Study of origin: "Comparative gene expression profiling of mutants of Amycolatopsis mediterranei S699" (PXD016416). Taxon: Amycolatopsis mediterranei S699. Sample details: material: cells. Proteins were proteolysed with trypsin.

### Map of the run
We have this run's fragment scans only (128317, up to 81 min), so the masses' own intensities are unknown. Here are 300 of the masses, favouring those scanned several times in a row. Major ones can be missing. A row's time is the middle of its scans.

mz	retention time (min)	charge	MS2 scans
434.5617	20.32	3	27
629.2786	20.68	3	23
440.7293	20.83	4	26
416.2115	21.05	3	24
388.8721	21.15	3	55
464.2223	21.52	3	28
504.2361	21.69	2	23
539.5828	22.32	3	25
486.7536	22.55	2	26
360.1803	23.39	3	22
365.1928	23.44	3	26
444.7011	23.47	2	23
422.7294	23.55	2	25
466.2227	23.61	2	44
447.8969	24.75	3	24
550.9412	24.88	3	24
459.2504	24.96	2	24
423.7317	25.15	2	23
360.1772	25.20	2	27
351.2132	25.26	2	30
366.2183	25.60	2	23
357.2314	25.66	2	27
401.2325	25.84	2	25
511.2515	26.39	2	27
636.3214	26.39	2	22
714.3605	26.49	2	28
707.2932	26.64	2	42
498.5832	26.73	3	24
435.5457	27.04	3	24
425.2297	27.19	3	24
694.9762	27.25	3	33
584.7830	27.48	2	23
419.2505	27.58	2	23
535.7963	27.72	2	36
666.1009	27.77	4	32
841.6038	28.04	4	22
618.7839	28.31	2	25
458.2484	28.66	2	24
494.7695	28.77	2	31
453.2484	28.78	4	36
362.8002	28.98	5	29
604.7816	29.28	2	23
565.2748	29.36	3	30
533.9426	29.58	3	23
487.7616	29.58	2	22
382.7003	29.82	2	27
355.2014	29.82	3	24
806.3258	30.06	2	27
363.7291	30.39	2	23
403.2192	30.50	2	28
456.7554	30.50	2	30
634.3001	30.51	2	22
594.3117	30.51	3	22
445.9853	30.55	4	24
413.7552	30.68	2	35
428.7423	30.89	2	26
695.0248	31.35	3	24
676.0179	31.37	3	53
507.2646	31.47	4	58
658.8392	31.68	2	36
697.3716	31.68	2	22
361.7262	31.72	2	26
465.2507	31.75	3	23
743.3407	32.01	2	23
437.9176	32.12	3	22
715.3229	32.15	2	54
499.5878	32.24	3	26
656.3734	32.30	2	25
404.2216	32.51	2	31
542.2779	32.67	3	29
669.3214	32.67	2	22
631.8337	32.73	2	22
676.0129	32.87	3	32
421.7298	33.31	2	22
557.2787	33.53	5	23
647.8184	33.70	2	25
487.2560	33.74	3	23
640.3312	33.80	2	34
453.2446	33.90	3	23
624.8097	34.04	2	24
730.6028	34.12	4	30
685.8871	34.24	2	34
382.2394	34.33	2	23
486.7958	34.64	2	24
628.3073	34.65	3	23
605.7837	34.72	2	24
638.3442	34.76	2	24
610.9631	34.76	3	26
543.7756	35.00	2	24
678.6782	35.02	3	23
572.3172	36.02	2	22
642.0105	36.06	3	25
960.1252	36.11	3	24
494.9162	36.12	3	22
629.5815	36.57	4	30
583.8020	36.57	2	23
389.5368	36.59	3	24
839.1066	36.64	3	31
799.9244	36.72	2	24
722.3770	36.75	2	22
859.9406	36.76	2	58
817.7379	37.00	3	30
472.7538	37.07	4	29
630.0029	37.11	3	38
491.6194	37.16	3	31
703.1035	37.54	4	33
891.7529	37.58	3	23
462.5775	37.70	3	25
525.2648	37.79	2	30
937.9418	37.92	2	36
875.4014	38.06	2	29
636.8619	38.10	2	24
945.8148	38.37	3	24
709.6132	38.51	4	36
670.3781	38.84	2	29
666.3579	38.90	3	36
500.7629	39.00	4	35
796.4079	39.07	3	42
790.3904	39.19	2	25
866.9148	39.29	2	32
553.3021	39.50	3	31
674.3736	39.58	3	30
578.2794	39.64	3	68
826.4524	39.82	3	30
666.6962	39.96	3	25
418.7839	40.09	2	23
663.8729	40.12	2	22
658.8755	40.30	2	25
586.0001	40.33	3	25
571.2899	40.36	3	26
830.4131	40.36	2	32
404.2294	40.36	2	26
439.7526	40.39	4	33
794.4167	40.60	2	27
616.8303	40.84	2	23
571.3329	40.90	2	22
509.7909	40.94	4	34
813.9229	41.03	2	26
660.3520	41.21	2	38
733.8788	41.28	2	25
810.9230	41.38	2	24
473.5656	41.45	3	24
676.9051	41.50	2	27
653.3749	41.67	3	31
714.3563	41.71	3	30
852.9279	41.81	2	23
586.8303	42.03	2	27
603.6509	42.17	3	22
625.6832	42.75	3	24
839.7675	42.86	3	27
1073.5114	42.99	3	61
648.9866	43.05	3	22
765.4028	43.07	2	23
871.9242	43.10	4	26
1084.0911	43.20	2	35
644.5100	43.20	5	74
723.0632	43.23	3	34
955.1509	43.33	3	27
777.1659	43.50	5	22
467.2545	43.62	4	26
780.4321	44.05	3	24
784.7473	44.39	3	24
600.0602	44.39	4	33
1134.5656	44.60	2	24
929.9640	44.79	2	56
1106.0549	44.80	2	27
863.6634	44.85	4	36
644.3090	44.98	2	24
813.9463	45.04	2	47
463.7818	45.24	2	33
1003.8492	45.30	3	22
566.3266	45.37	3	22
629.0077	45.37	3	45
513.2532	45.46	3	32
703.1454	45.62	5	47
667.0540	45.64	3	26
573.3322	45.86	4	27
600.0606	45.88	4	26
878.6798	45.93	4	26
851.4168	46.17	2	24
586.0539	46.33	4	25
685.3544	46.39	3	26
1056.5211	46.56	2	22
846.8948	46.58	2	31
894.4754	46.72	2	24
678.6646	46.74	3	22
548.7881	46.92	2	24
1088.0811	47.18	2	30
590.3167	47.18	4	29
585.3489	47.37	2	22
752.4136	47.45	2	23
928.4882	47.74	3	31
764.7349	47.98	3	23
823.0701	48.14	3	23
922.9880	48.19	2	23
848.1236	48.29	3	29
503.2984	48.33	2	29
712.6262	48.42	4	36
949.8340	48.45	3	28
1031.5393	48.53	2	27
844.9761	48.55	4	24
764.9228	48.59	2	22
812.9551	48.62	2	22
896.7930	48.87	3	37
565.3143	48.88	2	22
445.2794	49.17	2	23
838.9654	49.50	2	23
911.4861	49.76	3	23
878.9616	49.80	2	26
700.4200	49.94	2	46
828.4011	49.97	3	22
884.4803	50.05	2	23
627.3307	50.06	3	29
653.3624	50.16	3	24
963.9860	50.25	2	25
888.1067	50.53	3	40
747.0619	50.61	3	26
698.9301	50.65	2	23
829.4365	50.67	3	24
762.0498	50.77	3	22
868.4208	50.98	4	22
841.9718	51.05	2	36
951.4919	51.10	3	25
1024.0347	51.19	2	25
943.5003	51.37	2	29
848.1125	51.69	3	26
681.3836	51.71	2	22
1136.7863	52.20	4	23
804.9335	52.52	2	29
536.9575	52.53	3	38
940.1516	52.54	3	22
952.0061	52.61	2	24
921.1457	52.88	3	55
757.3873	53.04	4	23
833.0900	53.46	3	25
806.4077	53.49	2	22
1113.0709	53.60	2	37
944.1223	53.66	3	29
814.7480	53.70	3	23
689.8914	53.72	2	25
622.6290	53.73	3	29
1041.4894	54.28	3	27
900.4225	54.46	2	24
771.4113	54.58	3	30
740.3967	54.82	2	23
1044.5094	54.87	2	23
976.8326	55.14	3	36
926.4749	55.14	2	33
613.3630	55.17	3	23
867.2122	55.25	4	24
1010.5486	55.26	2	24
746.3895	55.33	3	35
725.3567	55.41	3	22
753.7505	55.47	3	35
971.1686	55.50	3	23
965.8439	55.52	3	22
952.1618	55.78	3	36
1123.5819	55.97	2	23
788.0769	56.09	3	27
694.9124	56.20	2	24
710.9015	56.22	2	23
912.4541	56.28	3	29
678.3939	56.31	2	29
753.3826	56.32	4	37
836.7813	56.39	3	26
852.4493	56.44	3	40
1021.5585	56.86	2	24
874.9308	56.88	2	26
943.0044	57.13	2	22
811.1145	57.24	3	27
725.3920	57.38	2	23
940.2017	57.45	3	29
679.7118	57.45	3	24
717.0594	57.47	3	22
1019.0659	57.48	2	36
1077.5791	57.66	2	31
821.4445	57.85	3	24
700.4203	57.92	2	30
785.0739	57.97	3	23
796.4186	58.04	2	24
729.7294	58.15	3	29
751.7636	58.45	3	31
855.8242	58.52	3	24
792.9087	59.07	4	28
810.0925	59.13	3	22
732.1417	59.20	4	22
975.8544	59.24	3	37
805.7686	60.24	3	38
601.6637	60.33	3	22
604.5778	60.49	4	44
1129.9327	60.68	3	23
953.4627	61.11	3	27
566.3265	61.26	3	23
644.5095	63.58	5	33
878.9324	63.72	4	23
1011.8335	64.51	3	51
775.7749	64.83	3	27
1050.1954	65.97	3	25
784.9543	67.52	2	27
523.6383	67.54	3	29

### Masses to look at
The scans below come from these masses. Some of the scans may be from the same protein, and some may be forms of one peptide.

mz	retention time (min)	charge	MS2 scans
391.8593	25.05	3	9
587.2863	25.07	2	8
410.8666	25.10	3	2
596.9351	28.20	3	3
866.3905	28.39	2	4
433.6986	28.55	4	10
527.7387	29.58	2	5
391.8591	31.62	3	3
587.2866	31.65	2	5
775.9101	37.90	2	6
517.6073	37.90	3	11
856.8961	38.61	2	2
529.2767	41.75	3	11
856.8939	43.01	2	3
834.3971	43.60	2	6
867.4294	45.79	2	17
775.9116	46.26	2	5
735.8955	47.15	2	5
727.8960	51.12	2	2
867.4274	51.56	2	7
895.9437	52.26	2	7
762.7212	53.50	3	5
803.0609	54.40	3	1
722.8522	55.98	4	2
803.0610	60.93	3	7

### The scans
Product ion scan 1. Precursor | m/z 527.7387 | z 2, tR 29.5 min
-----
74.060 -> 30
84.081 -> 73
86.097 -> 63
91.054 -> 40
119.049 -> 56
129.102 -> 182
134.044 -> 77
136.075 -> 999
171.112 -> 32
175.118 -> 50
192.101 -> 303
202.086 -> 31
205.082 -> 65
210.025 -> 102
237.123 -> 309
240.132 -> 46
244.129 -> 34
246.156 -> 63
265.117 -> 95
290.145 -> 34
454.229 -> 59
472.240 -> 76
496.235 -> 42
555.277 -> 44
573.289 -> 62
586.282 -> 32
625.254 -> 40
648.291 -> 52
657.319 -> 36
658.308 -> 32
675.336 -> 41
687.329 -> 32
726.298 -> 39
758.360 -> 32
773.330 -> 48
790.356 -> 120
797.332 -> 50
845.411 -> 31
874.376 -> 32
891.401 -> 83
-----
Labelled peaks:
m/z 74.06: imm(T)
m/z 84.08: imm(K-NH3)
m/z 86.10: imm(L/I)
m/z 134.04: y1
m/z 136.08: imm(Y)
m/z 205.08: y2
m/z 237.12: a2
m/z 244.13: int. DK
m/z 265.12: b2
m/z 472.24: int. DDKL
m/z 657.32: y6-H2O
m/z 658.31: y6-NH3
m/z 675.34: y6
m/z 773.33: y7-NH3
m/z 790.36: y7
m/z 874.38: y8-NH3
m/z 891.40: y8
Peptide call: YTDDKLNAD (prob. 0.99)
Source protein: 6-phosphogluconate dehydrogenase-like protein (RAM_00015, A0A9R0NQ06)

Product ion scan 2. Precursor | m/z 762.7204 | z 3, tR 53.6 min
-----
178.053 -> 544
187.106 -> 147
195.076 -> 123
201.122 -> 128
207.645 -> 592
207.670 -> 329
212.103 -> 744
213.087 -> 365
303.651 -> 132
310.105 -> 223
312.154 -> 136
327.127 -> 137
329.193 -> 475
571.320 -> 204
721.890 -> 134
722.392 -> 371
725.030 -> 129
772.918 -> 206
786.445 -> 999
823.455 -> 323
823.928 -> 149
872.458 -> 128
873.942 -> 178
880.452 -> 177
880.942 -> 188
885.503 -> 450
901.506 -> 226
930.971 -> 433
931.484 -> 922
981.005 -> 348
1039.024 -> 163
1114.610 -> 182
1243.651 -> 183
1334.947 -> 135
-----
Labelled peaks:
m/z 195.08: b2-NH3
m/z 212.10: b2
m/z 310.11: b3-NH3
m/z 312.15: int. PDV
m/z 327.13: b3
m/z 329.19: y3
m/z 571.32: y5
m/z 721.89: y13++
m/z 786.45: y7
m/z 880.45: y16++
m/z 885.50: y8
m/z 930.97: y17++
Peptide call: NPDVTDTTSLEDLVSKLEGPR (prob. 0.90)
Source protein: 6-phosphogluconate dehydrogenase-like protein (RAM_00015, A0A9R0NQ06)

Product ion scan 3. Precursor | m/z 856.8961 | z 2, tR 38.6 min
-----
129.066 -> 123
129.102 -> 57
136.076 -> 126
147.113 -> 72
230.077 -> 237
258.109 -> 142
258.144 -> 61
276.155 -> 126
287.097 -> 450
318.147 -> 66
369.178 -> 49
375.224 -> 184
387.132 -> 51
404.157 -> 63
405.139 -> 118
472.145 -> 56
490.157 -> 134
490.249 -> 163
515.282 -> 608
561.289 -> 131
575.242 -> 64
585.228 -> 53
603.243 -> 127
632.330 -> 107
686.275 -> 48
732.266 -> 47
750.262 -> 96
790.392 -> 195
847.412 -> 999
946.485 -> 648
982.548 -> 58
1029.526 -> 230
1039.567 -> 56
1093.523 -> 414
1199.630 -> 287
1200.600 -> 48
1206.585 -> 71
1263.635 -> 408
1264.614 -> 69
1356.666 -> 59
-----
Labelled peaks:
m/z 129.10: y1-H2O
m/z 136.08: imm(Y)
m/z 147.11: y1
m/z 230.08: b2
m/z 258.11: int. AAD
m/z 258.14: y2-H2O
m/z 276.16: y2
m/z 287.10: b3
m/z 318.15: int. GLM(ox)
m/z 375.22: y3
m/z 490.16: b5-NH3
m/z 490.25: y4
m/z 561.29: y5
m/z 603.24: b6-NH3
m/z 632.33: y6
m/z 790.39: y8
m/z 847.41: y9
m/z 946.49: y10
m/z 1029.53: y11-CH4SO
m/z 1093.52: y11
m/z 1199.63: y13-CH4SO
m/z 1206.59: y12
m/z 1263.64: y13
Peptide call: DNGYGLM(ox)VGGTAADVEK (prob. 0.99)
Source protein: 6-phosphogluconate dehydrogenase-like protein (RAM_00015, A0A9R0NQ06)

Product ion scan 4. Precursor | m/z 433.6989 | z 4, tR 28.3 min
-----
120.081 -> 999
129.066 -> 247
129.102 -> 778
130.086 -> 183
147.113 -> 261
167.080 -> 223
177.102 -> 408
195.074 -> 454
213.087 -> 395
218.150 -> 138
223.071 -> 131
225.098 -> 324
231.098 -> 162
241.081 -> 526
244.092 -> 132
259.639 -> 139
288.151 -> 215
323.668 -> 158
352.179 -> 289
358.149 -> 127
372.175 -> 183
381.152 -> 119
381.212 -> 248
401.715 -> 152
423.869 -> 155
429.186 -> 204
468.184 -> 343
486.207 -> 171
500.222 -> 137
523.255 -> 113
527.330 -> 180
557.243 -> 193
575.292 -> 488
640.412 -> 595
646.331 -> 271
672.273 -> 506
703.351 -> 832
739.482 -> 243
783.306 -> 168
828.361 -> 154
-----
Labelled peaks:
m/z 120.08: imm(F)
m/z 129.07: int. AG
m/z 129.10: y1-H2O
m/z 130.09: y1-NH3
m/z 147.11: y1
m/z 218.15: y2
m/z 225.10: int. SH
m/z 231.10: a2
m/z 241.08: b2-H2O
m/z 244.09: int. AGD
m/z 259.64: y4++
m/z 288.15: y5++
m/z 323.67: y6++
m/z 352.18: y7++
m/z 358.15: int. GHY
m/z 381.15: int. HAGD
m/z 381.21: y3
m/z 401.72: y8++
m/z 423.87: y13+++
m/z 429.19: int. GFSH
m/z 523.26: y11++
m/z 575.29: y5
m/z 646.33: y6
m/z 703.35: y7
Peptide call: EEGFSHAGDVGAGHYAK (prob. 0.99)
Source protein: 6-phosphogluconate dehydrogenase-like protein (RAM_00015, A0A9R0NQ06)

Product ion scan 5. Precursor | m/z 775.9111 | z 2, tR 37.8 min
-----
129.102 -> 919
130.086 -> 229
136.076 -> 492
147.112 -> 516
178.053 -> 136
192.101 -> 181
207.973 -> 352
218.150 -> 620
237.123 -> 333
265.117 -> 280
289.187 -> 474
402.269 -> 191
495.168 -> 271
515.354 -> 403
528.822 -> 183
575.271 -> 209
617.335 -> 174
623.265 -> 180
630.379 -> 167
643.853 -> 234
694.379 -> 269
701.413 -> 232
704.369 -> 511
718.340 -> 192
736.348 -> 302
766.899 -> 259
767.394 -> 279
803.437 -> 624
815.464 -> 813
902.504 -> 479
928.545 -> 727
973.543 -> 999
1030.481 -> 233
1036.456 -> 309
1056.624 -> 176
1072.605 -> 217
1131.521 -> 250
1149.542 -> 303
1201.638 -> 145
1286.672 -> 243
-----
Compared with scan 1, this peptide measures about 496.34 Da heavier. Shared peaks include scan 1's b2. Moved by the same mass: scan 1's y1 to 630.38 (y6 here), y2 to 701.41 (y7 here), y7 to 1286.67 (y12 here).
Labelled peaks:
m/z 129.10: y1-H2O
m/z 130.09: y1-NH3
m/z 136.08: imm(Y)
m/z 147.11: y1
m/z 218.15: y2
m/z 237.12: a2
m/z 265.12: b2
m/z 289.19: y3
m/z 402.27: y4
m/z 495.17: b4
m/z 515.35: y5
m/z 528.82: y10++
m/z 575.27: b10++
m/z 623.27: b5
m/z 630.38: y6
m/z 643.85: y12++
m/z 694.38: y13++
m/z 701.41: y7
m/z 718.34: b6-H2O
m/z 736.35: b6
m/z 766.90: precursor-H2O++
m/z 767.39: precursor-NH3++
m/z 815.46: y8
m/z 928.55: y9
m/z 1036.46: b9
m/z 1056.62: y10
m/z 1131.52: b10-H2O
m/z 1149.54: b10
m/z 1286.67: y12
Peptide call: YTDDKLNADLLAAK (prob. 0.99)
Source protein: 6-phosphogluconate dehydrogenase-like protein (RAM_00015, A0A9R0NQ06)

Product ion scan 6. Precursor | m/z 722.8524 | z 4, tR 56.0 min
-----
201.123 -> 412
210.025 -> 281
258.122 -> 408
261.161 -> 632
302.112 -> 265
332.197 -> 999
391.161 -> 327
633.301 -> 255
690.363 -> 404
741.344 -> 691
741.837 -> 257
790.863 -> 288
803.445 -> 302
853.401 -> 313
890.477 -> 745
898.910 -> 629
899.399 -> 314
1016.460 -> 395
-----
Labelled peaks:
m/z 201.12: int. VT
m/z 690.36: y6
m/z 741.34: b14++
m/z 790.86: b15++
m/z 803.45: y7
m/z 890.48: y8
m/z 898.91: b17++
Peptide call: AAGHEVVGYDRNPDVTDTTSLEDLVSK (prob. 0.90)
Source protein: 6-phosphogluconate dehydrogenase-like protein (RAM_00015, A0A9R0NQ06)

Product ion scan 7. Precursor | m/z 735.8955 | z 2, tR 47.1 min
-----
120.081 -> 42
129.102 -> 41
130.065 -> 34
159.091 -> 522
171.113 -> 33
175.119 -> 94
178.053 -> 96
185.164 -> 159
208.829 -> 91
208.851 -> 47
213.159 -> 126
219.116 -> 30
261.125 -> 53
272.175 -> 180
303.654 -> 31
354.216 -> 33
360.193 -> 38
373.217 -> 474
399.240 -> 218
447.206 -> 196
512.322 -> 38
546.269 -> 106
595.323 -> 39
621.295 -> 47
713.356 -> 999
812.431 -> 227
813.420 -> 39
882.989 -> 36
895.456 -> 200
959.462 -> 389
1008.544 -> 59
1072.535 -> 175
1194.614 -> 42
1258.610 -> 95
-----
Labelled peaks:
m/z 159.09: imm(W)
m/z 175.12: y1
m/z 185.16: a2
m/z 213.16: b2
m/z 261.13: int. IM(ox)
m/z 360.19: int. IM(ox)V
m/z 373.22: y3
m/z 399.24: b3
m/z 447.21: int. WIM(ox)
m/z 512.32: b4
m/z 546.27: int. VWIM(ox)
m/z 621.30: y11-NH3++
m/z 713.36: y7
m/z 812.43: y8
m/z 895.46: y9-CH4SO
m/z 959.46: y9
m/z 1008.54: y10-CH4SO
m/z 1072.54: y10
m/z 1258.61: y11
Peptide call: IVWIM(ox)VPAGDPTR (prob. 0.99)
Source protein: 6-phosphogluconate dehydrogenase-like protein (RAM_00015, A0A9R0NQ06)

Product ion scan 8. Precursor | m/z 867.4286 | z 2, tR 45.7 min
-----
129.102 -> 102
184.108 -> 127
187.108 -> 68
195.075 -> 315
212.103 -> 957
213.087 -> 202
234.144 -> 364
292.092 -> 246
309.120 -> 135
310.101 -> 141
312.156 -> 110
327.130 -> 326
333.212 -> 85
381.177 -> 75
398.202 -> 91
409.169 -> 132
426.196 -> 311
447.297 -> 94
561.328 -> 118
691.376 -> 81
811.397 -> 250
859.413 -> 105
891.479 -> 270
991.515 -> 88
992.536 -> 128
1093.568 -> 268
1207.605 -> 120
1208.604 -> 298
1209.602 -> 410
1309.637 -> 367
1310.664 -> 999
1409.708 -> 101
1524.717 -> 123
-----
Compared with scan 2, this peptide measures about 552.30 Da lighter. The peaks in common include scan 2's b2 and b3. Shifted by that mass: that scan's y7 to 234.14 (y2 here), y8 to 333.21 (y3 here).
Labelled peaks:
m/z 129.10: y1-H2O
m/z 184.11: a2
m/z 187.11: int. VS
m/z 195.08: b2-NH3
m/z 212.10: b2
m/z 213.09: int. PD
m/z 234.14: y2
m/z 309.12: b3-H2O
m/z 310.10: b3-NH3
m/z 312.16: int. PDV
m/z 327.13: b3
m/z 333.21: y3
m/z 398.20: a4
m/z 409.17: b4-NH3
m/z 426.20: b4
m/z 561.33: y5
m/z 1207.61: y11
Peptide call: NPDVTDTTSLEDLVSK (prob. 0.99)
Source protein: 6-phosphogluconate dehydrogenase-like protein (RAM_00015, A0A9R0NQ06)

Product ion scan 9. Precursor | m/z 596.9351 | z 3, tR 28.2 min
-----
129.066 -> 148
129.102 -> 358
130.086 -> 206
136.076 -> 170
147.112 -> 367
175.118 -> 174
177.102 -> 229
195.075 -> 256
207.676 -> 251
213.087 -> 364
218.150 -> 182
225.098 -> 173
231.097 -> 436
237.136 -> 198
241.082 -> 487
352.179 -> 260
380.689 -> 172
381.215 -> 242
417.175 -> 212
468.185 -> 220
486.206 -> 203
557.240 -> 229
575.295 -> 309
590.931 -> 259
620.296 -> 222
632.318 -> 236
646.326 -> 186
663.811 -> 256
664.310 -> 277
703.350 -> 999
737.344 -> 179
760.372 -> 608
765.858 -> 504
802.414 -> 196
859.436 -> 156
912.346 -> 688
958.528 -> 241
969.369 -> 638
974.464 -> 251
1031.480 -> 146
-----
Against scan 4, the neutral mass is about 57.02 Da heavier. Recurring here: that scan's y1, y2 and y3. Moved by the same mass, divided by the ion's charge: that scan's y5 to 632.32, y6 to 703.35, y6++ to 352.18, y7 to 760.37, y7++ to 380.69.
Labelled peaks:
m/z 129.07: int. AG
m/z 129.10: y1-H2O
m/z 130.09: y1-NH3
m/z 136.08: imm(Y)
m/z 147.11: y1
m/z 218.15: y2
m/z 225.10: int. SH
m/z 231.10: a2
m/z 241.08: b2-H2O
m/z 352.18: y6++
m/z 380.69: y7++
m/z 381.22: y3
m/z 486.21: int. AGH(cam)Y
m/z 575.30: y4
m/z 590.93: precursor-H2O+++
m/z 620.30: y12++
m/z 632.32: y5
m/z 663.81: y13++
m/z 664.31: y13++ iso1
m/z 703.35: y6
m/z 737.34: y14++
m/z 760.37: y7
m/z 765.86: y15++
m/z 859.44: y8
m/z 912.35: b9-H2O
m/z 974.46: y9
m/z 1031.48: y10
Peptide call: EEGFSHAGDVGAGH(cam)YAK (prob. 0.70)
Source protein: 6-phosphogluconate dehydrogenase-like protein (RAM_00015, A0A9R0NQ06), if the peptide is right

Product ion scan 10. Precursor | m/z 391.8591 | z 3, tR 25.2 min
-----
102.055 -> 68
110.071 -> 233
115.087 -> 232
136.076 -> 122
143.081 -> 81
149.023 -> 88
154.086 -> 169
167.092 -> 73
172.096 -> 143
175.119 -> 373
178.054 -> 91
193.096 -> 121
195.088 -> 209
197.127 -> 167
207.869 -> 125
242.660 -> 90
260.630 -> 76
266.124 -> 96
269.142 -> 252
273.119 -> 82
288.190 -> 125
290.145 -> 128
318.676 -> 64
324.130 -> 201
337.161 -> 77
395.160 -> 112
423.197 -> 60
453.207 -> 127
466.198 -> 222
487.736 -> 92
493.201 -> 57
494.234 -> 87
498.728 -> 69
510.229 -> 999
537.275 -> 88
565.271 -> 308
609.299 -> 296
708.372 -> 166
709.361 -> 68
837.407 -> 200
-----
Labelled peaks:
m/z 102.06: imm(E)
m/z 110.07: imm(H)
m/z 115.09: a2
m/z 136.08: imm(Y)
m/z 143.08: b2
m/z 167.09: int. GH-CO
m/z 175.12: y1
m/z 195.09: int. GH
m/z 266.12: int. AGH
m/z 273.12: y2-NH3
m/z 290.15: y2
m/z 324.13: int. GHE
m/z 337.16: b4
m/z 423.20: int. GHEV
m/z 453.21: y3
m/z 466.20: b5
m/z 487.74: y8++
m/z 493.20: y4-NH3
m/z 510.23: y4
m/z 537.28: a6
m/z 565.27: b6
m/z 609.30: y5
m/z 837.41: y7
Peptide call: AAGHEVVGYDR (prob. 0.99)
Source protein: 6-phosphogluconate dehydrogenase-like protein (RAM_00015, A0A9R0NQ06)

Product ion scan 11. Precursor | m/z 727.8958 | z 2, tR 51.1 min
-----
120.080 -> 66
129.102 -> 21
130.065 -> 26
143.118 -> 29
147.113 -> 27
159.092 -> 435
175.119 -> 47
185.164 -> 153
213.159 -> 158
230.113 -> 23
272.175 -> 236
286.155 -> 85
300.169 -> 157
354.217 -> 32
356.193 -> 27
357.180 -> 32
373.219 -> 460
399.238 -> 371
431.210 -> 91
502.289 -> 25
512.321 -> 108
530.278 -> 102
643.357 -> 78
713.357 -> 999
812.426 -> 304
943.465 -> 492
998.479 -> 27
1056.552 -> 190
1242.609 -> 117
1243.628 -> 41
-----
Relative to scan 7, this peptide measures about 16.00 Da lighter. The peaks in common include scan 7's b2, b3, b4, y1, y3, y7 and y8. Moved by the same mass: that scan's y9 to 943.47, y10 to 1056.55.
Labelled peaks:
m/z 159.09: imm(W)
m/z 175.12: y1
m/z 185.16: a2
m/z 213.16: b2
m/z 272.18: int. WI-CO
m/z 286.16: int. VW
m/z 300.17: int. WI
m/z 356.19: y3-NH3
m/z 357.18: y7++
m/z 373.22: y3
m/z 399.24: b3
m/z 431.21: int. WIM
m/z 512.32: b4
m/z 530.28: int. VWIM
m/z 643.36: b5
m/z 713.36: y7
m/z 812.43: y8
m/z 943.47: y9
m/z 1056.55: y10
Peptide call: IVWIMVPAGDPTR (prob. 0.99)
Source protein: 6-phosphogluconate dehydrogenase-like protein (RAM_00015, A0A9R0NQ06)

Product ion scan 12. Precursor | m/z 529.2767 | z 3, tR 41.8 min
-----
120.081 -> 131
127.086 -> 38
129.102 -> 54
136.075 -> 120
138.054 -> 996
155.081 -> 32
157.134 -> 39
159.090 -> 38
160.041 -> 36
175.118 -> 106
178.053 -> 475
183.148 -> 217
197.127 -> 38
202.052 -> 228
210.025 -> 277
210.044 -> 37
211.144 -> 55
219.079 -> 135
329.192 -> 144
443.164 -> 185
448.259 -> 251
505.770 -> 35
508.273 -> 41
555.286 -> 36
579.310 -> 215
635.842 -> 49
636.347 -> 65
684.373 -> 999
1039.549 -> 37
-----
Labelled peaks:
m/z 120.08: imm(F)
m/z 155.08: b2-CH4SO
m/z 175.12: y1
m/z 183.15: int. PI-CO
m/z 211.14: int. PI
m/z 219.08: b2
m/z 329.19: y3
m/z 448.26: y8++
m/z 505.77: y9++
m/z 555.29: y5
m/z 579.31: y10++
m/z 635.84: y11++
m/z 636.35: y11++ iso1
m/z 684.37: y12++
Peptide call: AM(ox)PIFDALRPEGPR (prob. 0.99)
Source protein: 6-phosphogluconate dehydrogenase-like protein (RAM_00015, A0A9R0NQ06)

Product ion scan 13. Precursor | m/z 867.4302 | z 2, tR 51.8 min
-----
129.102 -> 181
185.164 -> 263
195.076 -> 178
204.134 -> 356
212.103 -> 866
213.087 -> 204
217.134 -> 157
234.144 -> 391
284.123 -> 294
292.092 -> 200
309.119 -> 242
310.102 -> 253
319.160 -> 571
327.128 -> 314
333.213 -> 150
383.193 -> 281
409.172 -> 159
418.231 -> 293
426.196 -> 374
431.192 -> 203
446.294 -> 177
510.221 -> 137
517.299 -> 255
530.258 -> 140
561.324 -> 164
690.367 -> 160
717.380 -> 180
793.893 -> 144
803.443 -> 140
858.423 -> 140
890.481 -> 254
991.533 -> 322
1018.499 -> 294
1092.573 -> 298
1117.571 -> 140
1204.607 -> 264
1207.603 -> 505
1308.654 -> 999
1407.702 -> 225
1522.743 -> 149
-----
Same precursor as scan 8, but 6 min later. Shared peaks include scan 8's b2, b3, b4, y2, y3, y5 and y11.
Labelled peaks:
m/z 129.10: y1-H2O
m/z 195.08: b2-NH3
m/z 212.10: b2
m/z 213.09: int. PD
m/z 234.14: y2
m/z 309.12: b3-H2O
m/z 310.10: b3-NH3
m/z 327.13: b3
m/z 333.21: y3
m/z 409.17: b4-NH3
m/z 426.20: b4
m/z 446.29: y4
m/z 510.22: b5-NH3
m/z 561.32: y5
m/z 690.37: y6
m/z 803.44: y7
m/z 858.42: precursor-H2O++
m/z 890.48: y8
m/z 991.53: y9
m/z 1092.57: y10
m/z 1207.60: y11
m/z 1308.65: y12
m/z 1407.70: y13
m/z 1522.74: y14
Peptide call: NPDVTDTTSLEDLVSK (prob. 0.99)
Source protein: 6-phosphogluconate dehydrogenase-like protein (RAM_00015, A0A9R0NQ06)
Probably co-isolated: FPGEVSVSDEGIVVDGK [z=2] - y2 204.13, y3 319.16, y4 418.23, b4 431.19, y5 517.30, b5 530.26, y10 1018.50, y11 1117.57, y12 1204.61

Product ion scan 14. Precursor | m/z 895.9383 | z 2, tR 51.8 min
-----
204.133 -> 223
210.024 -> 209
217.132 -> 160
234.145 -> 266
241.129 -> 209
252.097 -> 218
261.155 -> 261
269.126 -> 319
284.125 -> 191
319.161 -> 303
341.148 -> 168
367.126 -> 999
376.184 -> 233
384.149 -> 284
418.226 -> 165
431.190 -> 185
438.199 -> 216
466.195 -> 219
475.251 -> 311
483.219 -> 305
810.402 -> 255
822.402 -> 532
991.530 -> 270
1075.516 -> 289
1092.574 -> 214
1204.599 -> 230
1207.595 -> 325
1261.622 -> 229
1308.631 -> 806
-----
Against scan 13, this peptide measures about 57.02 Da heavier. The peaks in common include that scan's y2, y9, y10, y11 and y12. Moved by the same mass: scan 13's b2 to 269.13, b3 to 384.15, b4 to 483.22.
Labelled peaks:
m/z 234.15: y2
m/z 241.13: a2
m/z 252.10: b2-NH3
m/z 269.13: b2
m/z 367.13: b3-NH3
m/z 384.15: b3
m/z 466.20: b4-NH3
m/z 483.22: b4
m/z 810.40: y15++
m/z 991.53: y9
m/z 1092.57: y10
m/z 1207.60: y11
m/z 1308.63: y12
Peptide call: (cam)-NPDVTDTTSLEDLVSK (prob. 0.50)
Source protein: 6-phosphogluconate dehydrogenase-like protein (RAM_00015, A0A9R0NQ06), if the peptide is right

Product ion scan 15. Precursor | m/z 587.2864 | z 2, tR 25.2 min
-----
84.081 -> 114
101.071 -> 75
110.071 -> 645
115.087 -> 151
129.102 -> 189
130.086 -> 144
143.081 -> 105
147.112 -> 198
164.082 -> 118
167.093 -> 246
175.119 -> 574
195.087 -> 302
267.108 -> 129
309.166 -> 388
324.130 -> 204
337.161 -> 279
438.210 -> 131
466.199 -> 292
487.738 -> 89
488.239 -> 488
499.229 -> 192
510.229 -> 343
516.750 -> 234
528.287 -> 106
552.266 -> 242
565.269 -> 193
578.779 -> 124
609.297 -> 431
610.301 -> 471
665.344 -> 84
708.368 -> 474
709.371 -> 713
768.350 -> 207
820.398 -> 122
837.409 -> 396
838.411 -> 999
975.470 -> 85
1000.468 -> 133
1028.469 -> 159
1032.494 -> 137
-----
Same neutral mass as scan 10, at another charge and at about the same time. Recurring here: scan 10's b4, b5, b6, y1, y4, y5, y7 and y8++.
Labelled peaks:
m/z 110.07: imm(H)
m/z 115.09: a2
m/z 143.08: b2
m/z 175.12: y1
m/z 309.17: a4
m/z 324.13: int. GHE
m/z 337.16: b4
m/z 438.21: a5
m/z 466.20: b5
m/z 487.74: y8++
m/z 510.23: y4
m/z 565.27: b6
m/z 609.30: y5
m/z 708.37: y6
m/z 837.41: y7
Peptide call: AAGHEVVGYDR (prob. 0.99)
Source protein: 6-phosphogluconate dehydrogenase-like protein (RAM_00015, A0A9R0NQ06)

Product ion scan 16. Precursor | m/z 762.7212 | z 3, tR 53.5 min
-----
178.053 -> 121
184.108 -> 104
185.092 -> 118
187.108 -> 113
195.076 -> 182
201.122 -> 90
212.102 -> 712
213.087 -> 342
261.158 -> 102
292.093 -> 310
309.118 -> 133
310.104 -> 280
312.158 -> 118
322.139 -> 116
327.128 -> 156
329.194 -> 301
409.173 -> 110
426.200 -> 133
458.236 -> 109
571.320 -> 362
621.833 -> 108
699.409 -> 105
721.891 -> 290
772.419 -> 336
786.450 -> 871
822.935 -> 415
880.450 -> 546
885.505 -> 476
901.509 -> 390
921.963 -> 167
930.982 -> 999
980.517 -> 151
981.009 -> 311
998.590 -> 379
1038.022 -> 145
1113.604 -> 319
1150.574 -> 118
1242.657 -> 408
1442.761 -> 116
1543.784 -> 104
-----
The same precursor as scan 2 and at about the same time. Shared peaks include that scan's b3, y3, y5, y7, y8, y13++, y16++ and y17++.
Labelled peaks:
m/z 184.11: a2
m/z 185.09: int. PD-CO
m/z 187.11: int. VS
m/z 195.08: b2-NH3
m/z 201.12: int. VT
m/z 212.10: b2
m/z 213.09: int. PD
m/z 309.12: b3-H2O
m/z 310.10: b3-NH3
m/z 327.13: b3
m/z 329.19: y3
m/z 409.17: b4-NH3
m/z 426.20: b4
m/z 458.24: y4
m/z 571.32: y5
m/z 621.83: y11++
m/z 699.41: y6
m/z 721.89: y13++
m/z 772.42: y14++
m/z 786.45: y7
m/z 822.94: y15++
m/z 880.45: y16++
m/z 885.51: y8
m/z 921.96: y17-H2O++
m/z 930.98: y17++
m/z 980.52: y18++
m/z 998.59: y9
m/z 1038.02: y19++
m/z 1113.60: y10
m/z 1242.66: y11
m/z 1442.76: y13
Peptide call: NPDVTDTTSLEDLVSKLEGPR (prob. 0.99)
Source protein: 6-phosphogluconate dehydrogenase-like protein (RAM_00015, A0A9R0NQ06)

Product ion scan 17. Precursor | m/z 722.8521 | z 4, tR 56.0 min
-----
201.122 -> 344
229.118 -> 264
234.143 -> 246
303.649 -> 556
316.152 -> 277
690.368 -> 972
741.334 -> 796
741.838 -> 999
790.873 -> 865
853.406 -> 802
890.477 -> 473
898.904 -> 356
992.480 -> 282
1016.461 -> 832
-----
Same precursor as scan 6 and at about the same time. Recurring here: that scan's b14++, b15++, b17++, y6 and y8.
Labelled peaks:
m/z 201.12: int. VT
m/z 229.12: int. EV
m/z 234.14: y2
m/z 690.37: y6
m/z 741.33: b14++
m/z 741.84: b14++ iso1
m/z 790.87: b15++
m/z 890.48: y8
m/z 898.90: b17++
Peptide call: AAGHEVVGYDRNPDVTDTTSLEDLVSK (prob. 0.60)
Source protein: 6-phosphogluconate dehydrogenase-like protein (RAM_00015, A0A9R0NQ06), if the peptide is right

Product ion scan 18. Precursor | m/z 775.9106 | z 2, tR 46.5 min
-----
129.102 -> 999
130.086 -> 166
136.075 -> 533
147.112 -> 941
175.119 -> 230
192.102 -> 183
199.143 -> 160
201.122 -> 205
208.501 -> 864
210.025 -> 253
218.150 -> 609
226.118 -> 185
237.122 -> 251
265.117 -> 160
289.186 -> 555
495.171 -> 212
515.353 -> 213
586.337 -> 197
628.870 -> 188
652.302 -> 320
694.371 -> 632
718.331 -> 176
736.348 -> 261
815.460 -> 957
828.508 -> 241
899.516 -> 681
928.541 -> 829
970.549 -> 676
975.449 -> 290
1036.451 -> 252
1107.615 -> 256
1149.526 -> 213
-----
Same precursor as scan 5, but 9 min later. The peaks in common include that scan's b10, y1, y2, y3, y5, y8, y9 and y13++.
Labelled peaks:
m/z 129.10: y1-H2O
m/z 130.09: y1-NH3
m/z 136.08: imm(Y)
m/z 147.11: y1
m/z 201.12: y2-NH3
m/z 218.15: y2
m/z 237.12: a2
m/z 265.12: b2
m/z 289.19: y3
m/z 495.17: b4
m/z 515.35: y5
m/z 586.34: y11++
m/z 694.37: y13++
m/z 718.33: b6-H2O
m/z 736.35: b6
m/z 815.46: y8
m/z 928.54: y9
m/z 1036.45: b9
m/z 1149.53: b10
Peptide call: YTDDKLNADLLAAK (prob. 0.99)
Source protein: 6-phosphogluconate dehydrogenase-like protein (RAM_00015, A0A9R0NQ06)

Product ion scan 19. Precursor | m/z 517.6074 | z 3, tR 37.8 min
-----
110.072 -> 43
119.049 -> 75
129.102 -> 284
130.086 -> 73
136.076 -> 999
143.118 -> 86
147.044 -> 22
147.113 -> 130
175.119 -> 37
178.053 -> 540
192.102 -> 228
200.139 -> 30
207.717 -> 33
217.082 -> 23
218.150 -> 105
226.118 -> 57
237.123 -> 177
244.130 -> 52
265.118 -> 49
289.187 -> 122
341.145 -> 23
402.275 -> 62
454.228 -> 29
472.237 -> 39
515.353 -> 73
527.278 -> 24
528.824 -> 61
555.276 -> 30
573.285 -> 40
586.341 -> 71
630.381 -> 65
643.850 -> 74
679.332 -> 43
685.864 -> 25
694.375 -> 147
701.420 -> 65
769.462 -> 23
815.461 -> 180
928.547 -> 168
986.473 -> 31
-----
The same neutral mass as scan 18, in a different charge state, but 9 min earlier. Recurring here: that scan's y1, y2, y3, y5, y8, y9, y11++ and y13++.
Labelled peaks:
m/z 129.10: y1-H2O
m/z 130.09: y1-NH3
m/z 136.08: imm(Y)
m/z 147.11: y1
m/z 200.14: y2-H2O
m/z 217.08: int. TD
m/z 218.15: y2
m/z 237.12: a2
m/z 244.13: int. DK
m/z 265.12: b2
m/z 289.19: y3
m/z 402.28: y4
m/z 472.24: int. DDKL
m/z 515.35: y5
m/z 528.82: y10++
m/z 586.34: y11++
m/z 630.38: y6
m/z 643.85: y12++
m/z 685.86: y13-NH3++
m/z 694.38: y13++
m/z 701.42: y7
m/z 815.46: y8
m/z 928.55: y9
Peptide call: YTDDKLNADLLAAK (prob. 0.99)
Source protein: 6-phosphogluconate dehydrogenase-like protein (RAM_00015, A0A9R0NQ06)

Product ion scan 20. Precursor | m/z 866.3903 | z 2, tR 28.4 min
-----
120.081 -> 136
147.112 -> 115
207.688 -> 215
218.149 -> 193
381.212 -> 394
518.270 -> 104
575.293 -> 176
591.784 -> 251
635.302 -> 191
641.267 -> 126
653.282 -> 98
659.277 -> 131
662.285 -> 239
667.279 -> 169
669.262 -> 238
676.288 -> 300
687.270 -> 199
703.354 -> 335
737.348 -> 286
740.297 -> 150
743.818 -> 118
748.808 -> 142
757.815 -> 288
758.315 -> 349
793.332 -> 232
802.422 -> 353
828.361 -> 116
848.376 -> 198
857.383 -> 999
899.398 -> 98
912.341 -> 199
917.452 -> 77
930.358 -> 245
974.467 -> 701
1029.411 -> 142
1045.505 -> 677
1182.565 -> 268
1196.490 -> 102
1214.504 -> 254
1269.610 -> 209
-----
The same neutral mass as scan 4, in a different charge state and at about the same time. Shared peaks include scan 4's y1, y2, y3, y5 and y7.
Labelled peaks:
m/z 120.08: imm(F)
m/z 147.11: y1
m/z 218.15: y2
m/z 381.21: y3
m/z 518.27: y4
m/z 575.29: y5
m/z 591.78: y12++
m/z 635.30: y13++
m/z 659.28: a6
m/z 667.28: b14-H2O++
m/z 669.26: b6-H2O
m/z 676.29: b14++
m/z 687.27: b6
m/z 703.35: y7
m/z 737.35: y15++
m/z 740.30: b7-H2O
m/z 748.81: b15-H2O++
m/z 757.82: b15++
m/z 758.32: b7
m/z 793.33: b16++
m/z 802.42: y8
m/z 857.38: precursor-H2O++
m/z 912.34: b9-H2O
m/z 917.45: y9
m/z 930.36: b9
m/z 974.47: y10
m/z 1029.41: b10
m/z 1045.51: y11
m/z 1182.57: y12
m/z 1196.49: b13-H2O
m/z 1214.50: b13
m/z 1269.61: y13
Peptide call: EEGFSHAGDVGAGHYAK (prob. 0.99)
Source protein: 6-phosphogluconate dehydrogenase-like protein (RAM_00015, A0A9R0NQ06)

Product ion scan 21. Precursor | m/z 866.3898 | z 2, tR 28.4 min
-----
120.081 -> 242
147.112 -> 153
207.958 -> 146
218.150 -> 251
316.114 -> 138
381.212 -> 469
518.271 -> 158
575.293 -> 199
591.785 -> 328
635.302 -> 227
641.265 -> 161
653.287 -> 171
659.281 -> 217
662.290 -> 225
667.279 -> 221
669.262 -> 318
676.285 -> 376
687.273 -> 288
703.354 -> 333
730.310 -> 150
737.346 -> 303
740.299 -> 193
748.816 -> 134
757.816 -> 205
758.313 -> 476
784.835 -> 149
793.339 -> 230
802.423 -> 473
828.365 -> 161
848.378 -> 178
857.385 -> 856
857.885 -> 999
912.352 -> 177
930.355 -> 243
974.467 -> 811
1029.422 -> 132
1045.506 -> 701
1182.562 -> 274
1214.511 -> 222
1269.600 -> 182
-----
The same precursor as scan 20 and at about the same time. Recurring here: scan 20's y8, y10, y11, y12, y12++, y13, y13++ and y15++.
Labelled peaks:
m/z 120.08: imm(F)
m/z 147.11: y1
m/z 218.15: y2
m/z 316.11: b3
m/z 381.21: y3
m/z 518.27: y4
m/z 575.29: y5
m/z 591.79: y12++
m/z 635.30: y13++
m/z 659.28: a6
m/z 667.28: b14-H2O++
m/z 669.26: b6-H2O
m/z 676.29: b14++
m/z 687.27: b6
m/z 703.35: y7
m/z 730.31: a7
m/z 737.35: y15++
m/z 740.30: b7-H2O
m/z 748.82: b15-H2O++
m/z 757.82: b15++
m/z 758.31: b7
m/z 793.34: b16++
m/z 802.42: y8
m/z 857.39: precursor-H2O++
m/z 857.89: precursor-NH3++
m/z 912.35: b9-H2O
m/z 930.36: b9
m/z 974.47: y10
m/z 1029.42: b10
m/z 1045.51: y11
m/z 1182.56: y12
m/z 1214.51: b13
m/z 1269.60: y13
Peptide call: EEGFSHAGDVGAGHYAK (prob. 0.99)
Source protein: 6-phosphogluconate dehydrogenase-like protein (RAM_00015, A0A9R0NQ06)

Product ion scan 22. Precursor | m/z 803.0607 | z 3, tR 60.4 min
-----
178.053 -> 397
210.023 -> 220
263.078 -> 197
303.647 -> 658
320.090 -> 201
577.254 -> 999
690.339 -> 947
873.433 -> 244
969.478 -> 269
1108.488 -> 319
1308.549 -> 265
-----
Labelled peaks:
m/z 320.09: int. GDM(ox)
m/z 577.25: y6
m/z 690.34: y7
m/z 873.43: b8
m/z 969.48: b9-NH3
m/z 1108.49: y11
Peptide call: QTVTELSNLLAEGDM(ox)VIDGGNSK (prob. 0.60)
Source protein: 6-phosphogluconate dehydrogenase-like protein (RAM_00015, A0A9R0NQ06), if the peptide is right

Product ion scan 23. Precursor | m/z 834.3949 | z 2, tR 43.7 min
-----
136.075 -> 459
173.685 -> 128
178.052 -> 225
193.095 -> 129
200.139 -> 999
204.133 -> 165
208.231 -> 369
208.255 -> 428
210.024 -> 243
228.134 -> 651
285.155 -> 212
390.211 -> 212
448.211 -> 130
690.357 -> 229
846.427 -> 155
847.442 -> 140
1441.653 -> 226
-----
Labelled peaks:
m/z 136.08: imm(Y)
m/z 200.14: a2
m/z 204.13: y2
m/z 228.13: b2
m/z 285.16: b3
m/z 390.21: y3
m/z 448.21: b4
m/z 690.36: y7
Peptide call: NIGYVDC(cam)GVSGGVWGK (prob. 0.90)
Source protein: 6-phosphogluconate dehydrogenase-like protein (RAM_00015, A0A9R0NQ06)

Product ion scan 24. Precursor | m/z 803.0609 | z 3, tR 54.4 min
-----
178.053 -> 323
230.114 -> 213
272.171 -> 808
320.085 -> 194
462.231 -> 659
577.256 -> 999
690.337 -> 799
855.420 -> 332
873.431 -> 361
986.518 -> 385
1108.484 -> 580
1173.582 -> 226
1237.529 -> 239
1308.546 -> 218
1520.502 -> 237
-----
Labelled peaks:
m/z 230.11: b2
m/z 462.23: y5
m/z 577.26: y6
m/z 690.34: y7
m/z 855.42: b8-H2O
m/z 873.43: b8
m/z 986.52: b9
m/z 1108.48: y11
m/z 1237.53: y12
Peptide call: QTVTELSNLLAEGDM(ox)VIDGGNSK (prob. 0.90)
Source protein: 6-phosphogluconate dehydrogenase-like protein (RAM_00015, A0A9R0NQ06)

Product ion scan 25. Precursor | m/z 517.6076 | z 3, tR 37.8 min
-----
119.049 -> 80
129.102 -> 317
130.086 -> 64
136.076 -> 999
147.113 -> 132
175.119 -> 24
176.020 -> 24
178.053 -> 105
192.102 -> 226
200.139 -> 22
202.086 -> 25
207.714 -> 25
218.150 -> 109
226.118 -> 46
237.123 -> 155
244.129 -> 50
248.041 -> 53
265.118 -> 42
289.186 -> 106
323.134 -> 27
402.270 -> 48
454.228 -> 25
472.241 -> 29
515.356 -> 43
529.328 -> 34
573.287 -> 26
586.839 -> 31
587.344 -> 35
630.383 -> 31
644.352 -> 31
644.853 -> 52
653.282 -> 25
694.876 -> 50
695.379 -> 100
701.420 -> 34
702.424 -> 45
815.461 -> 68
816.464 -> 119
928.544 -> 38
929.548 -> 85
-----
Same precursor as scan 19 and at about the same time. Shared peaks include that scan's y2, y3, y4, y5, y6, y7, y8 and y9.
Labelled peaks:
m/z 129.10: y1-H2O
m/z 130.09: y1-NH3
m/z 136.08: imm(Y)
m/z 147.11: y1
m/z 200.14: y2-H2O
m/z 218.15: y2
m/z 237.12: a2
m/z 244.13: int. DK
m/z 265.12: b2
m/z 289.19: y3
m/z 402.27: y4
m/z 472.24: int. DDKL
m/z 515.36: y5
m/z 630.38: y6
m/z 701.42: y7
m/z 815.46: y8
m/z 928.54: y9
Peptide call: YTDDKLNADLLAAK (prob. 0.99)
Source protein: 6-phosphogluconate dehydrogenase-like protein (RAM_00015, A0A9R0NQ06)

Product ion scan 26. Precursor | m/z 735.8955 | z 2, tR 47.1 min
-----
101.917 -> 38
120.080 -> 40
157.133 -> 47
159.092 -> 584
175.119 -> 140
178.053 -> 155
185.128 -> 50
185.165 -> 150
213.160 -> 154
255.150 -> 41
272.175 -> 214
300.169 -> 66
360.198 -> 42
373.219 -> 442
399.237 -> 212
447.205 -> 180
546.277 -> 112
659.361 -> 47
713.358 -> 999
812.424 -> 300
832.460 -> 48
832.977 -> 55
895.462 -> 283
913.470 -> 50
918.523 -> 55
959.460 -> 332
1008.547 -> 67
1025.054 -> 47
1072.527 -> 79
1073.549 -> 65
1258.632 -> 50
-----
The same precursor as scan 7 and at about the same time. The peaks in common include scan 7's b3, y1, y3, y7, y8, y9, y10 and y11.
Labelled peaks:
m/z 159.09: imm(W)
m/z 175.12: y1
m/z 185.17: a2
m/z 213.16: b2
m/z 272.18: int. WI-CO
m/z 300.17: int. WI
m/z 360.20: int. IM(ox)V
m/z 373.22: y3
m/z 399.24: b3
m/z 447.21: int. WIM(ox)
m/z 546.28: int. VWIM(ox)
m/z 659.36: b5
m/z 713.36: y7
m/z 812.42: y8
m/z 895.46: y9-CH4SO
m/z 959.46: y9
m/z 1008.55: y10-CH4SO
m/z 1072.53: y10
m/z 1258.63: y11
Peptide call: IVWIM(ox)VPAGDPTR (prob. 0.99)
Source protein: 6-phosphogluconate dehydrogenase-like protein (RAM_00015, A0A9R0NQ06)

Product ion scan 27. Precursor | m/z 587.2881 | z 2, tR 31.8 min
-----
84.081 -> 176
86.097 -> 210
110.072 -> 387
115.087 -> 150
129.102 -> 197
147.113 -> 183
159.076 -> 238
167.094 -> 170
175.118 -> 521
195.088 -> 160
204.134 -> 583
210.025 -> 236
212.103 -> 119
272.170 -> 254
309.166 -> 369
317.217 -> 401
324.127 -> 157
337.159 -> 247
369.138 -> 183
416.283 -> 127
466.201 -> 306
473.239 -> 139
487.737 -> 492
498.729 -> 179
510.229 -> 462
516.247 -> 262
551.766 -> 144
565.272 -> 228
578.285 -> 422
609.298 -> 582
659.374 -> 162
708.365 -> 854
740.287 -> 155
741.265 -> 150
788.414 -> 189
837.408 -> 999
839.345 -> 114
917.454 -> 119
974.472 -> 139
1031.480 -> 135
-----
Same precursor as scan 15, but 7 min later. Recurring here: that scan's b5, b6, y1, y4, y5, y6, y7 and y8++.
Labelled peaks:
m/z 110.07: imm(H)
m/z 115.09: a2
m/z 175.12: y1
m/z 195.09: int. GH
m/z 309.17: a4
m/z 324.13: int. GHE
m/z 337.16: b4
m/z 466.20: b5
m/z 487.74: y8++
m/z 510.23: y4
m/z 516.25: y9++
m/z 551.77: y10++
m/z 565.27: b6
m/z 578.29: precursor-H2O++
m/z 609.30: y5
m/z 708.37: y6
m/z 837.41: y7
m/z 974.47: y8
m/z 1031.48: y9
Peptide call: AAGHEVVGYDR (prob. 0.99)
Source protein: 6-phosphogluconate dehydrogenase-like protein (RAM_00015, A0A9R0NQ06)

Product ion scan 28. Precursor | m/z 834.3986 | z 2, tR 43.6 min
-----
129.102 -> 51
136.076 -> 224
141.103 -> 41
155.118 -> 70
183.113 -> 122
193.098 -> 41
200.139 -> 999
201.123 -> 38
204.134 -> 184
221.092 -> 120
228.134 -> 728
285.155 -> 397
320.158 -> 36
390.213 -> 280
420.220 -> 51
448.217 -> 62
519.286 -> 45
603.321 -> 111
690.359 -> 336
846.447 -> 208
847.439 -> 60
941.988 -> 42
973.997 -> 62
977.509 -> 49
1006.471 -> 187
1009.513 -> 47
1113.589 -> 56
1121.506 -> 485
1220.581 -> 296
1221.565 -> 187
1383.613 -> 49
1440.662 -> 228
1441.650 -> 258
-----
The same precursor as scan 23 and at about the same time. The peaks in common include scan 23's b2, b3, b4, y2, y3 and y7.
Labelled peaks:
m/z 129.10: y1-H2O
m/z 136.08: imm(Y)
m/z 193.10: int. GY-CO
m/z 200.14: a2
m/z 204.13: y2
m/z 221.09: int. GY
m/z 228.13: b2
m/z 285.16: b3
m/z 320.16: int. GYV
m/z 390.21: y3
m/z 420.22: a4
m/z 448.22: b4
m/z 603.32: y6
m/z 690.36: y7
m/z 846.45: y9
m/z 1006.47: y10
m/z 1121.51: y11
m/z 1220.58: y12
m/z 1383.61: y13
m/z 1440.66: y14
Peptide call: NIGYVDC(cam)GVSGGVWGK (prob. 0.99)
Source protein: 6-phosphogluconate dehydrogenase-like protein (RAM_00015, A0A9R0NQ06)

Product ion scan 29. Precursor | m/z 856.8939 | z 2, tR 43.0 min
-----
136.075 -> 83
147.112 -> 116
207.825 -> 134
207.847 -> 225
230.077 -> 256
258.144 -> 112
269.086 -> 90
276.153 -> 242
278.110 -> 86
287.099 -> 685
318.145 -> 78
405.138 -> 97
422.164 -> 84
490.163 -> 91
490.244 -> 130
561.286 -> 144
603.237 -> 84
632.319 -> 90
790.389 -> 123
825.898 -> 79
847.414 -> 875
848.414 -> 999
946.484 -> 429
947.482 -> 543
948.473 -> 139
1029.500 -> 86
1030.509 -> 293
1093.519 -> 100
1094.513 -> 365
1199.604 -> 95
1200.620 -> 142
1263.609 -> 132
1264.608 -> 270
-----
Same precursor as scan 3, but 4 min later. Shared peaks include that scan's y4, y5, y6, y8, y9, y10, y11 and y13.
Labelled peaks:
m/z 136.08: imm(Y)
m/z 147.11: y1
m/z 230.08: b2
m/z 258.14: y2-H2O
m/z 269.09: b3-H2O
m/z 276.15: y2
m/z 278.11: int. GYG
m/z 287.10: b3
m/z 318.15: int. GLM(ox)
m/z 490.16: b5-NH3
m/z 490.24: y4
m/z 561.29: y5
m/z 603.24: b6-NH3
m/z 632.32: y6
m/z 790.39: y8
m/z 847.41: y9
m/z 946.48: y10
m/z 1093.52: y11
m/z 1263.61: y13
Peptide call: DNGYGLM(ox)VGGTAADVEK (prob. 0.99)
Source protein: 6-phosphogluconate dehydrogenase-like protein (RAM_00015, A0A9R0NQ06)

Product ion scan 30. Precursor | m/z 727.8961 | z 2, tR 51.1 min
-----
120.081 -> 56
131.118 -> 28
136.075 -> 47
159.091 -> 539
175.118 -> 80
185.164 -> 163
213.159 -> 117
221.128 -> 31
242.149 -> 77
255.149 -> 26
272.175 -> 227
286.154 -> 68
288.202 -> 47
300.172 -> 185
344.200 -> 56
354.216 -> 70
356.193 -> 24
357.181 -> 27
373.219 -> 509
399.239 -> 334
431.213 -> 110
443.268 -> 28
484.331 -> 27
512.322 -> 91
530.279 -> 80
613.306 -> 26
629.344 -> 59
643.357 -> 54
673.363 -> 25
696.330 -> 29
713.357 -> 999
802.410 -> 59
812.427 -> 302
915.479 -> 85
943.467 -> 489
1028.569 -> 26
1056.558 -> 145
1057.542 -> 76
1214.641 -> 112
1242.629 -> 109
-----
The same precursor as scan 11 and at about the same time. Shared peaks include that scan's b5, y1, y3, y7, y7++, y8, y9 and y10.
Labelled peaks:
m/z 159.09: imm(W)
m/z 175.12: y1
m/z 185.16: a2
m/z 213.16: b2
m/z 272.18: int. WI-CO
m/z 286.15: int. VW
m/z 300.17: int. WI
m/z 344.20: int. IMV
m/z 356.19: y3-NH3
m/z 357.18: y7++
m/z 373.22: y3
m/z 399.24: b3
m/z 431.21: int. WIM
m/z 484.33: a4
m/z 512.32: b4
m/z 530.28: int. VWIM
m/z 613.31: y11-NH3++
m/z 643.36: b5
m/z 696.33: y7-NH3
m/z 713.36: y7
m/z 812.43: y8
m/z 943.47: y9
m/z 1056.56: y10
m/z 1242.63: y11
Peptide call: IVWIMVPAGDPTR (prob. 0.99)
Source protein: 6-phosphogluconate dehydrogenase-like protein (RAM_00015, A0A9R0NQ06)

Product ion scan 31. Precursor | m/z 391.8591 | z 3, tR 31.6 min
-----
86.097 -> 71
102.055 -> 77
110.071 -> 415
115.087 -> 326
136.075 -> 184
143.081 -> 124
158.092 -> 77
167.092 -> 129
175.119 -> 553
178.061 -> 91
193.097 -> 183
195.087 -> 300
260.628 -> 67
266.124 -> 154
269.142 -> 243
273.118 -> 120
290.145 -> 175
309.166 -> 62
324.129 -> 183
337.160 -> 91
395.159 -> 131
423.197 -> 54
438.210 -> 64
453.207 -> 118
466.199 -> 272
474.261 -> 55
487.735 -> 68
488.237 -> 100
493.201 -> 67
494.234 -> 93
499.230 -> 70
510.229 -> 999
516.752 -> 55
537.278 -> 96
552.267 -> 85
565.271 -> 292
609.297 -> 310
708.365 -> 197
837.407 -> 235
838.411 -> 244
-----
The same precursor as scan 10, but 6 min later. Shared peaks include that scan's b6, y1, y2, y3, y4, y5, y7 and y8++.
Labelled peaks:
m/z 102.06: imm(E)
m/z 110.07: imm(H)
m/z 115.09: a2
m/z 136.08: imm(Y)
m/z 143.08: b2
m/z 158.09: y1-NH3
m/z 167.09: int. GH-CO
m/z 175.12: y1
m/z 195.09: int. GH
m/z 266.12: int. AGH
m/z 273.12: y2-NH3
m/z 290.15: y2
m/z 309.17: a4
m/z 324.13: int. GHE
m/z 337.16: b4
m/z 423.20: int. GHEV
m/z 438.21: a5
m/z 453.21: y3
m/z 466.20: b5
m/z 487.74: y8++
m/z 493.20: y4-NH3
m/z 510.23: y4
m/z 537.28: a6
m/z 565.27: b6
m/z 609.30: y5
m/z 708.37: y6
m/z 837.41: y7
m/z 838.41: y7 iso1
Peptide call: AAGHEVVGYDR (prob. 0.99)
Source protein: 6-phosphogluconate dehydrogenase-like protein (RAM_00015, A0A9R0NQ06)

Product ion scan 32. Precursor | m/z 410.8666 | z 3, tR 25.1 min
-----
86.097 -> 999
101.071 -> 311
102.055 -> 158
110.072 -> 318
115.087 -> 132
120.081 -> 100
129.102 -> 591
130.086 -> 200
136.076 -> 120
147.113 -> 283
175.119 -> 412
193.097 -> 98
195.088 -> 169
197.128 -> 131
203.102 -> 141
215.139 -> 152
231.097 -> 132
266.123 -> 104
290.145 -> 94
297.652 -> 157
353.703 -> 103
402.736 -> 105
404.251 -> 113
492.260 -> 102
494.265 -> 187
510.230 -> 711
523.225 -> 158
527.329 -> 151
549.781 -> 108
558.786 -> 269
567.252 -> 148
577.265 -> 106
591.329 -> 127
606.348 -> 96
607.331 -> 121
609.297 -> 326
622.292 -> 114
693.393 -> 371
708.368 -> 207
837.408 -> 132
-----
Labelled peaks:
m/z 101.07: a1
m/z 102.06: imm(E)
m/z 110.07: imm(H)
m/z 136.08: imm(Y)
m/z 175.12: y1
m/z 266.12: int. AGH
m/z 290.15: y2
m/z 510.23: y4
m/z 523.23: b5
m/z 609.30: y5
m/z 622.29: b6
m/z 708.37: y6
m/z 837.41: y7
Peptide call: (cam)-AAGHEVVGYDR (prob. 0.40) or AAGH(cam)EVVGYDR (prob. 0.30)
Source protein: 6-phosphogluconate dehydrogenase-like protein (RAM_00015, A0A9R0NQ06), if the peptide is right

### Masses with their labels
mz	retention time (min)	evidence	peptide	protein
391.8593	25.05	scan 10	AAGHEVVGYDR	6-phosphogluconate dehydrogenase-like protein (A0A9R0NQ06)
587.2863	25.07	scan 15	AAGHEVVGYDR	6-phosphogluconate dehydrogenase-like protein (A0A9R0NQ06)
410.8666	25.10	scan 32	(cam)-AAGHEVVGYDR (only a guess)	6-phosphogluconate dehydrogenase-like protein (A0A9R0NQ06), if the peptide is right
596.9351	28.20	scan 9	EEGFSHAGDVGAGH(cam)YAK (uncertain)	6-phosphogluconate dehydrogenase-like protein (A0A9R0NQ06), if the peptide is right
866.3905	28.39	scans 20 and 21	EEGFSHAGDVGAGHYAK	6-phosphogluconate dehydrogenase-like protein (A0A9R0NQ06)
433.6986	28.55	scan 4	EEGFSHAGDVGAGHYAK	6-phosphogluconate dehydrogenase-like protein (A0A9R0NQ06)
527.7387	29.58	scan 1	YTDDKLNAD	6-phosphogluconate dehydrogenase-like protein (A0A9R0NQ06)
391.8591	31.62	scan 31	AAGHEVVGYDR	6-phosphogluconate dehydrogenase-like protein (A0A9R0NQ06)
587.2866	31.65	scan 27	AAGHEVVGYDR	6-phosphogluconate dehydrogenase-like protein (A0A9R0NQ06)
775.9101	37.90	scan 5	YTDDKLNADLLAAK	6-phosphogluconate dehydrogenase-like protein (A0A9R0NQ06)
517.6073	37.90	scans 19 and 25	YTDDKLNADLLAAK	6-phosphogluconate dehydrogenase-like protein (A0A9R0NQ06)
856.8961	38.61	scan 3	DNGYGLM(ox)VGGTAADVEK	6-phosphogluconate dehydrogenase-like protein (A0A9R0NQ06)
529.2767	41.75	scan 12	AM(ox)PIFDALRPEGPR	6-phosphogluconate dehydrogenase-like protein (A0A9R0NQ06)
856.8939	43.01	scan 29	DNGYGLM(ox)VGGTAADVEK	6-phosphogluconate dehydrogenase-like protein (A0A9R0NQ06)
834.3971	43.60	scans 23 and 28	NIGYVDC(cam)GVSGGVWGK	6-phosphogluconate dehydrogenase-like protein (A0A9R0NQ06)
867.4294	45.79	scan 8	NPDVTDTTSLEDLVSK	6-phosphogluconate dehydrogenase-like protein (A0A9R0NQ06)
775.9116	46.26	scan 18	YTDDKLNADLLAAK	6-phosphogluconate dehydrogenase-like protein (A0A9R0NQ06)
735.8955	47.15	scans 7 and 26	IVWIM(ox)VPAGDPTR	6-phosphogluconate dehydrogenase-like protein (A0A9R0NQ06)
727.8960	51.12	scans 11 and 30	IVWIMVPAGDPTR	6-phosphogluconate dehydrogenase-like protein (A0A9R0NQ06)
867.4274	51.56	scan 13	NPDVTDTTSLEDLVSK	6-phosphogluconate dehydrogenase-like protein (A0A9R0NQ06)
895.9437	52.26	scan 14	(cam)-NPDVTDTTSLEDLVSK (uncertain)	6-phosphogluconate dehydrogenase-like protein (A0A9R0NQ06), if the peptide is right
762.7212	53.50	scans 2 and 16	NPDVTDTTSLEDLVSKLEGPR	6-phosphogluconate dehydrogenase-like protein (A0A9R0NQ06)
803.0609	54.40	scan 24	QTVTELSNLLAEGDM(ox)VIDGGNSK	6-phosphogluconate dehydrogenase-like protein (A0A9R0NQ06)
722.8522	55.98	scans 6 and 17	AAGHEVVGYDRNPDVTDTTSLEDLVSK	6-phosphogluconate dehydrogenase-like protein (A0A9R0NQ06)
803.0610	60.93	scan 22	QTVTELSNLLAEGDM(ox)VIDGGNSK (uncertain)	6-phosphogluconate dehydrogenase-like protein (A0A9R0NQ06), if the peptide is right

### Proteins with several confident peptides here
- Scans 1, 2, 3, 4, 5, 6, 7, 8, 10, 11, 12, 13, 15, 16, 18, 19, 20, 21, 23, 24, 25, 26, 27, 28, 29, 30 and 31: 12 peptides of 6-phosphogluconate dehydrogenase-like protein (RAM_00015, A0A9R0NQ06). These scans cover residues 21-166 of its 295 residues. Scans 9, 14, 17, 22 and 32 may belong here too.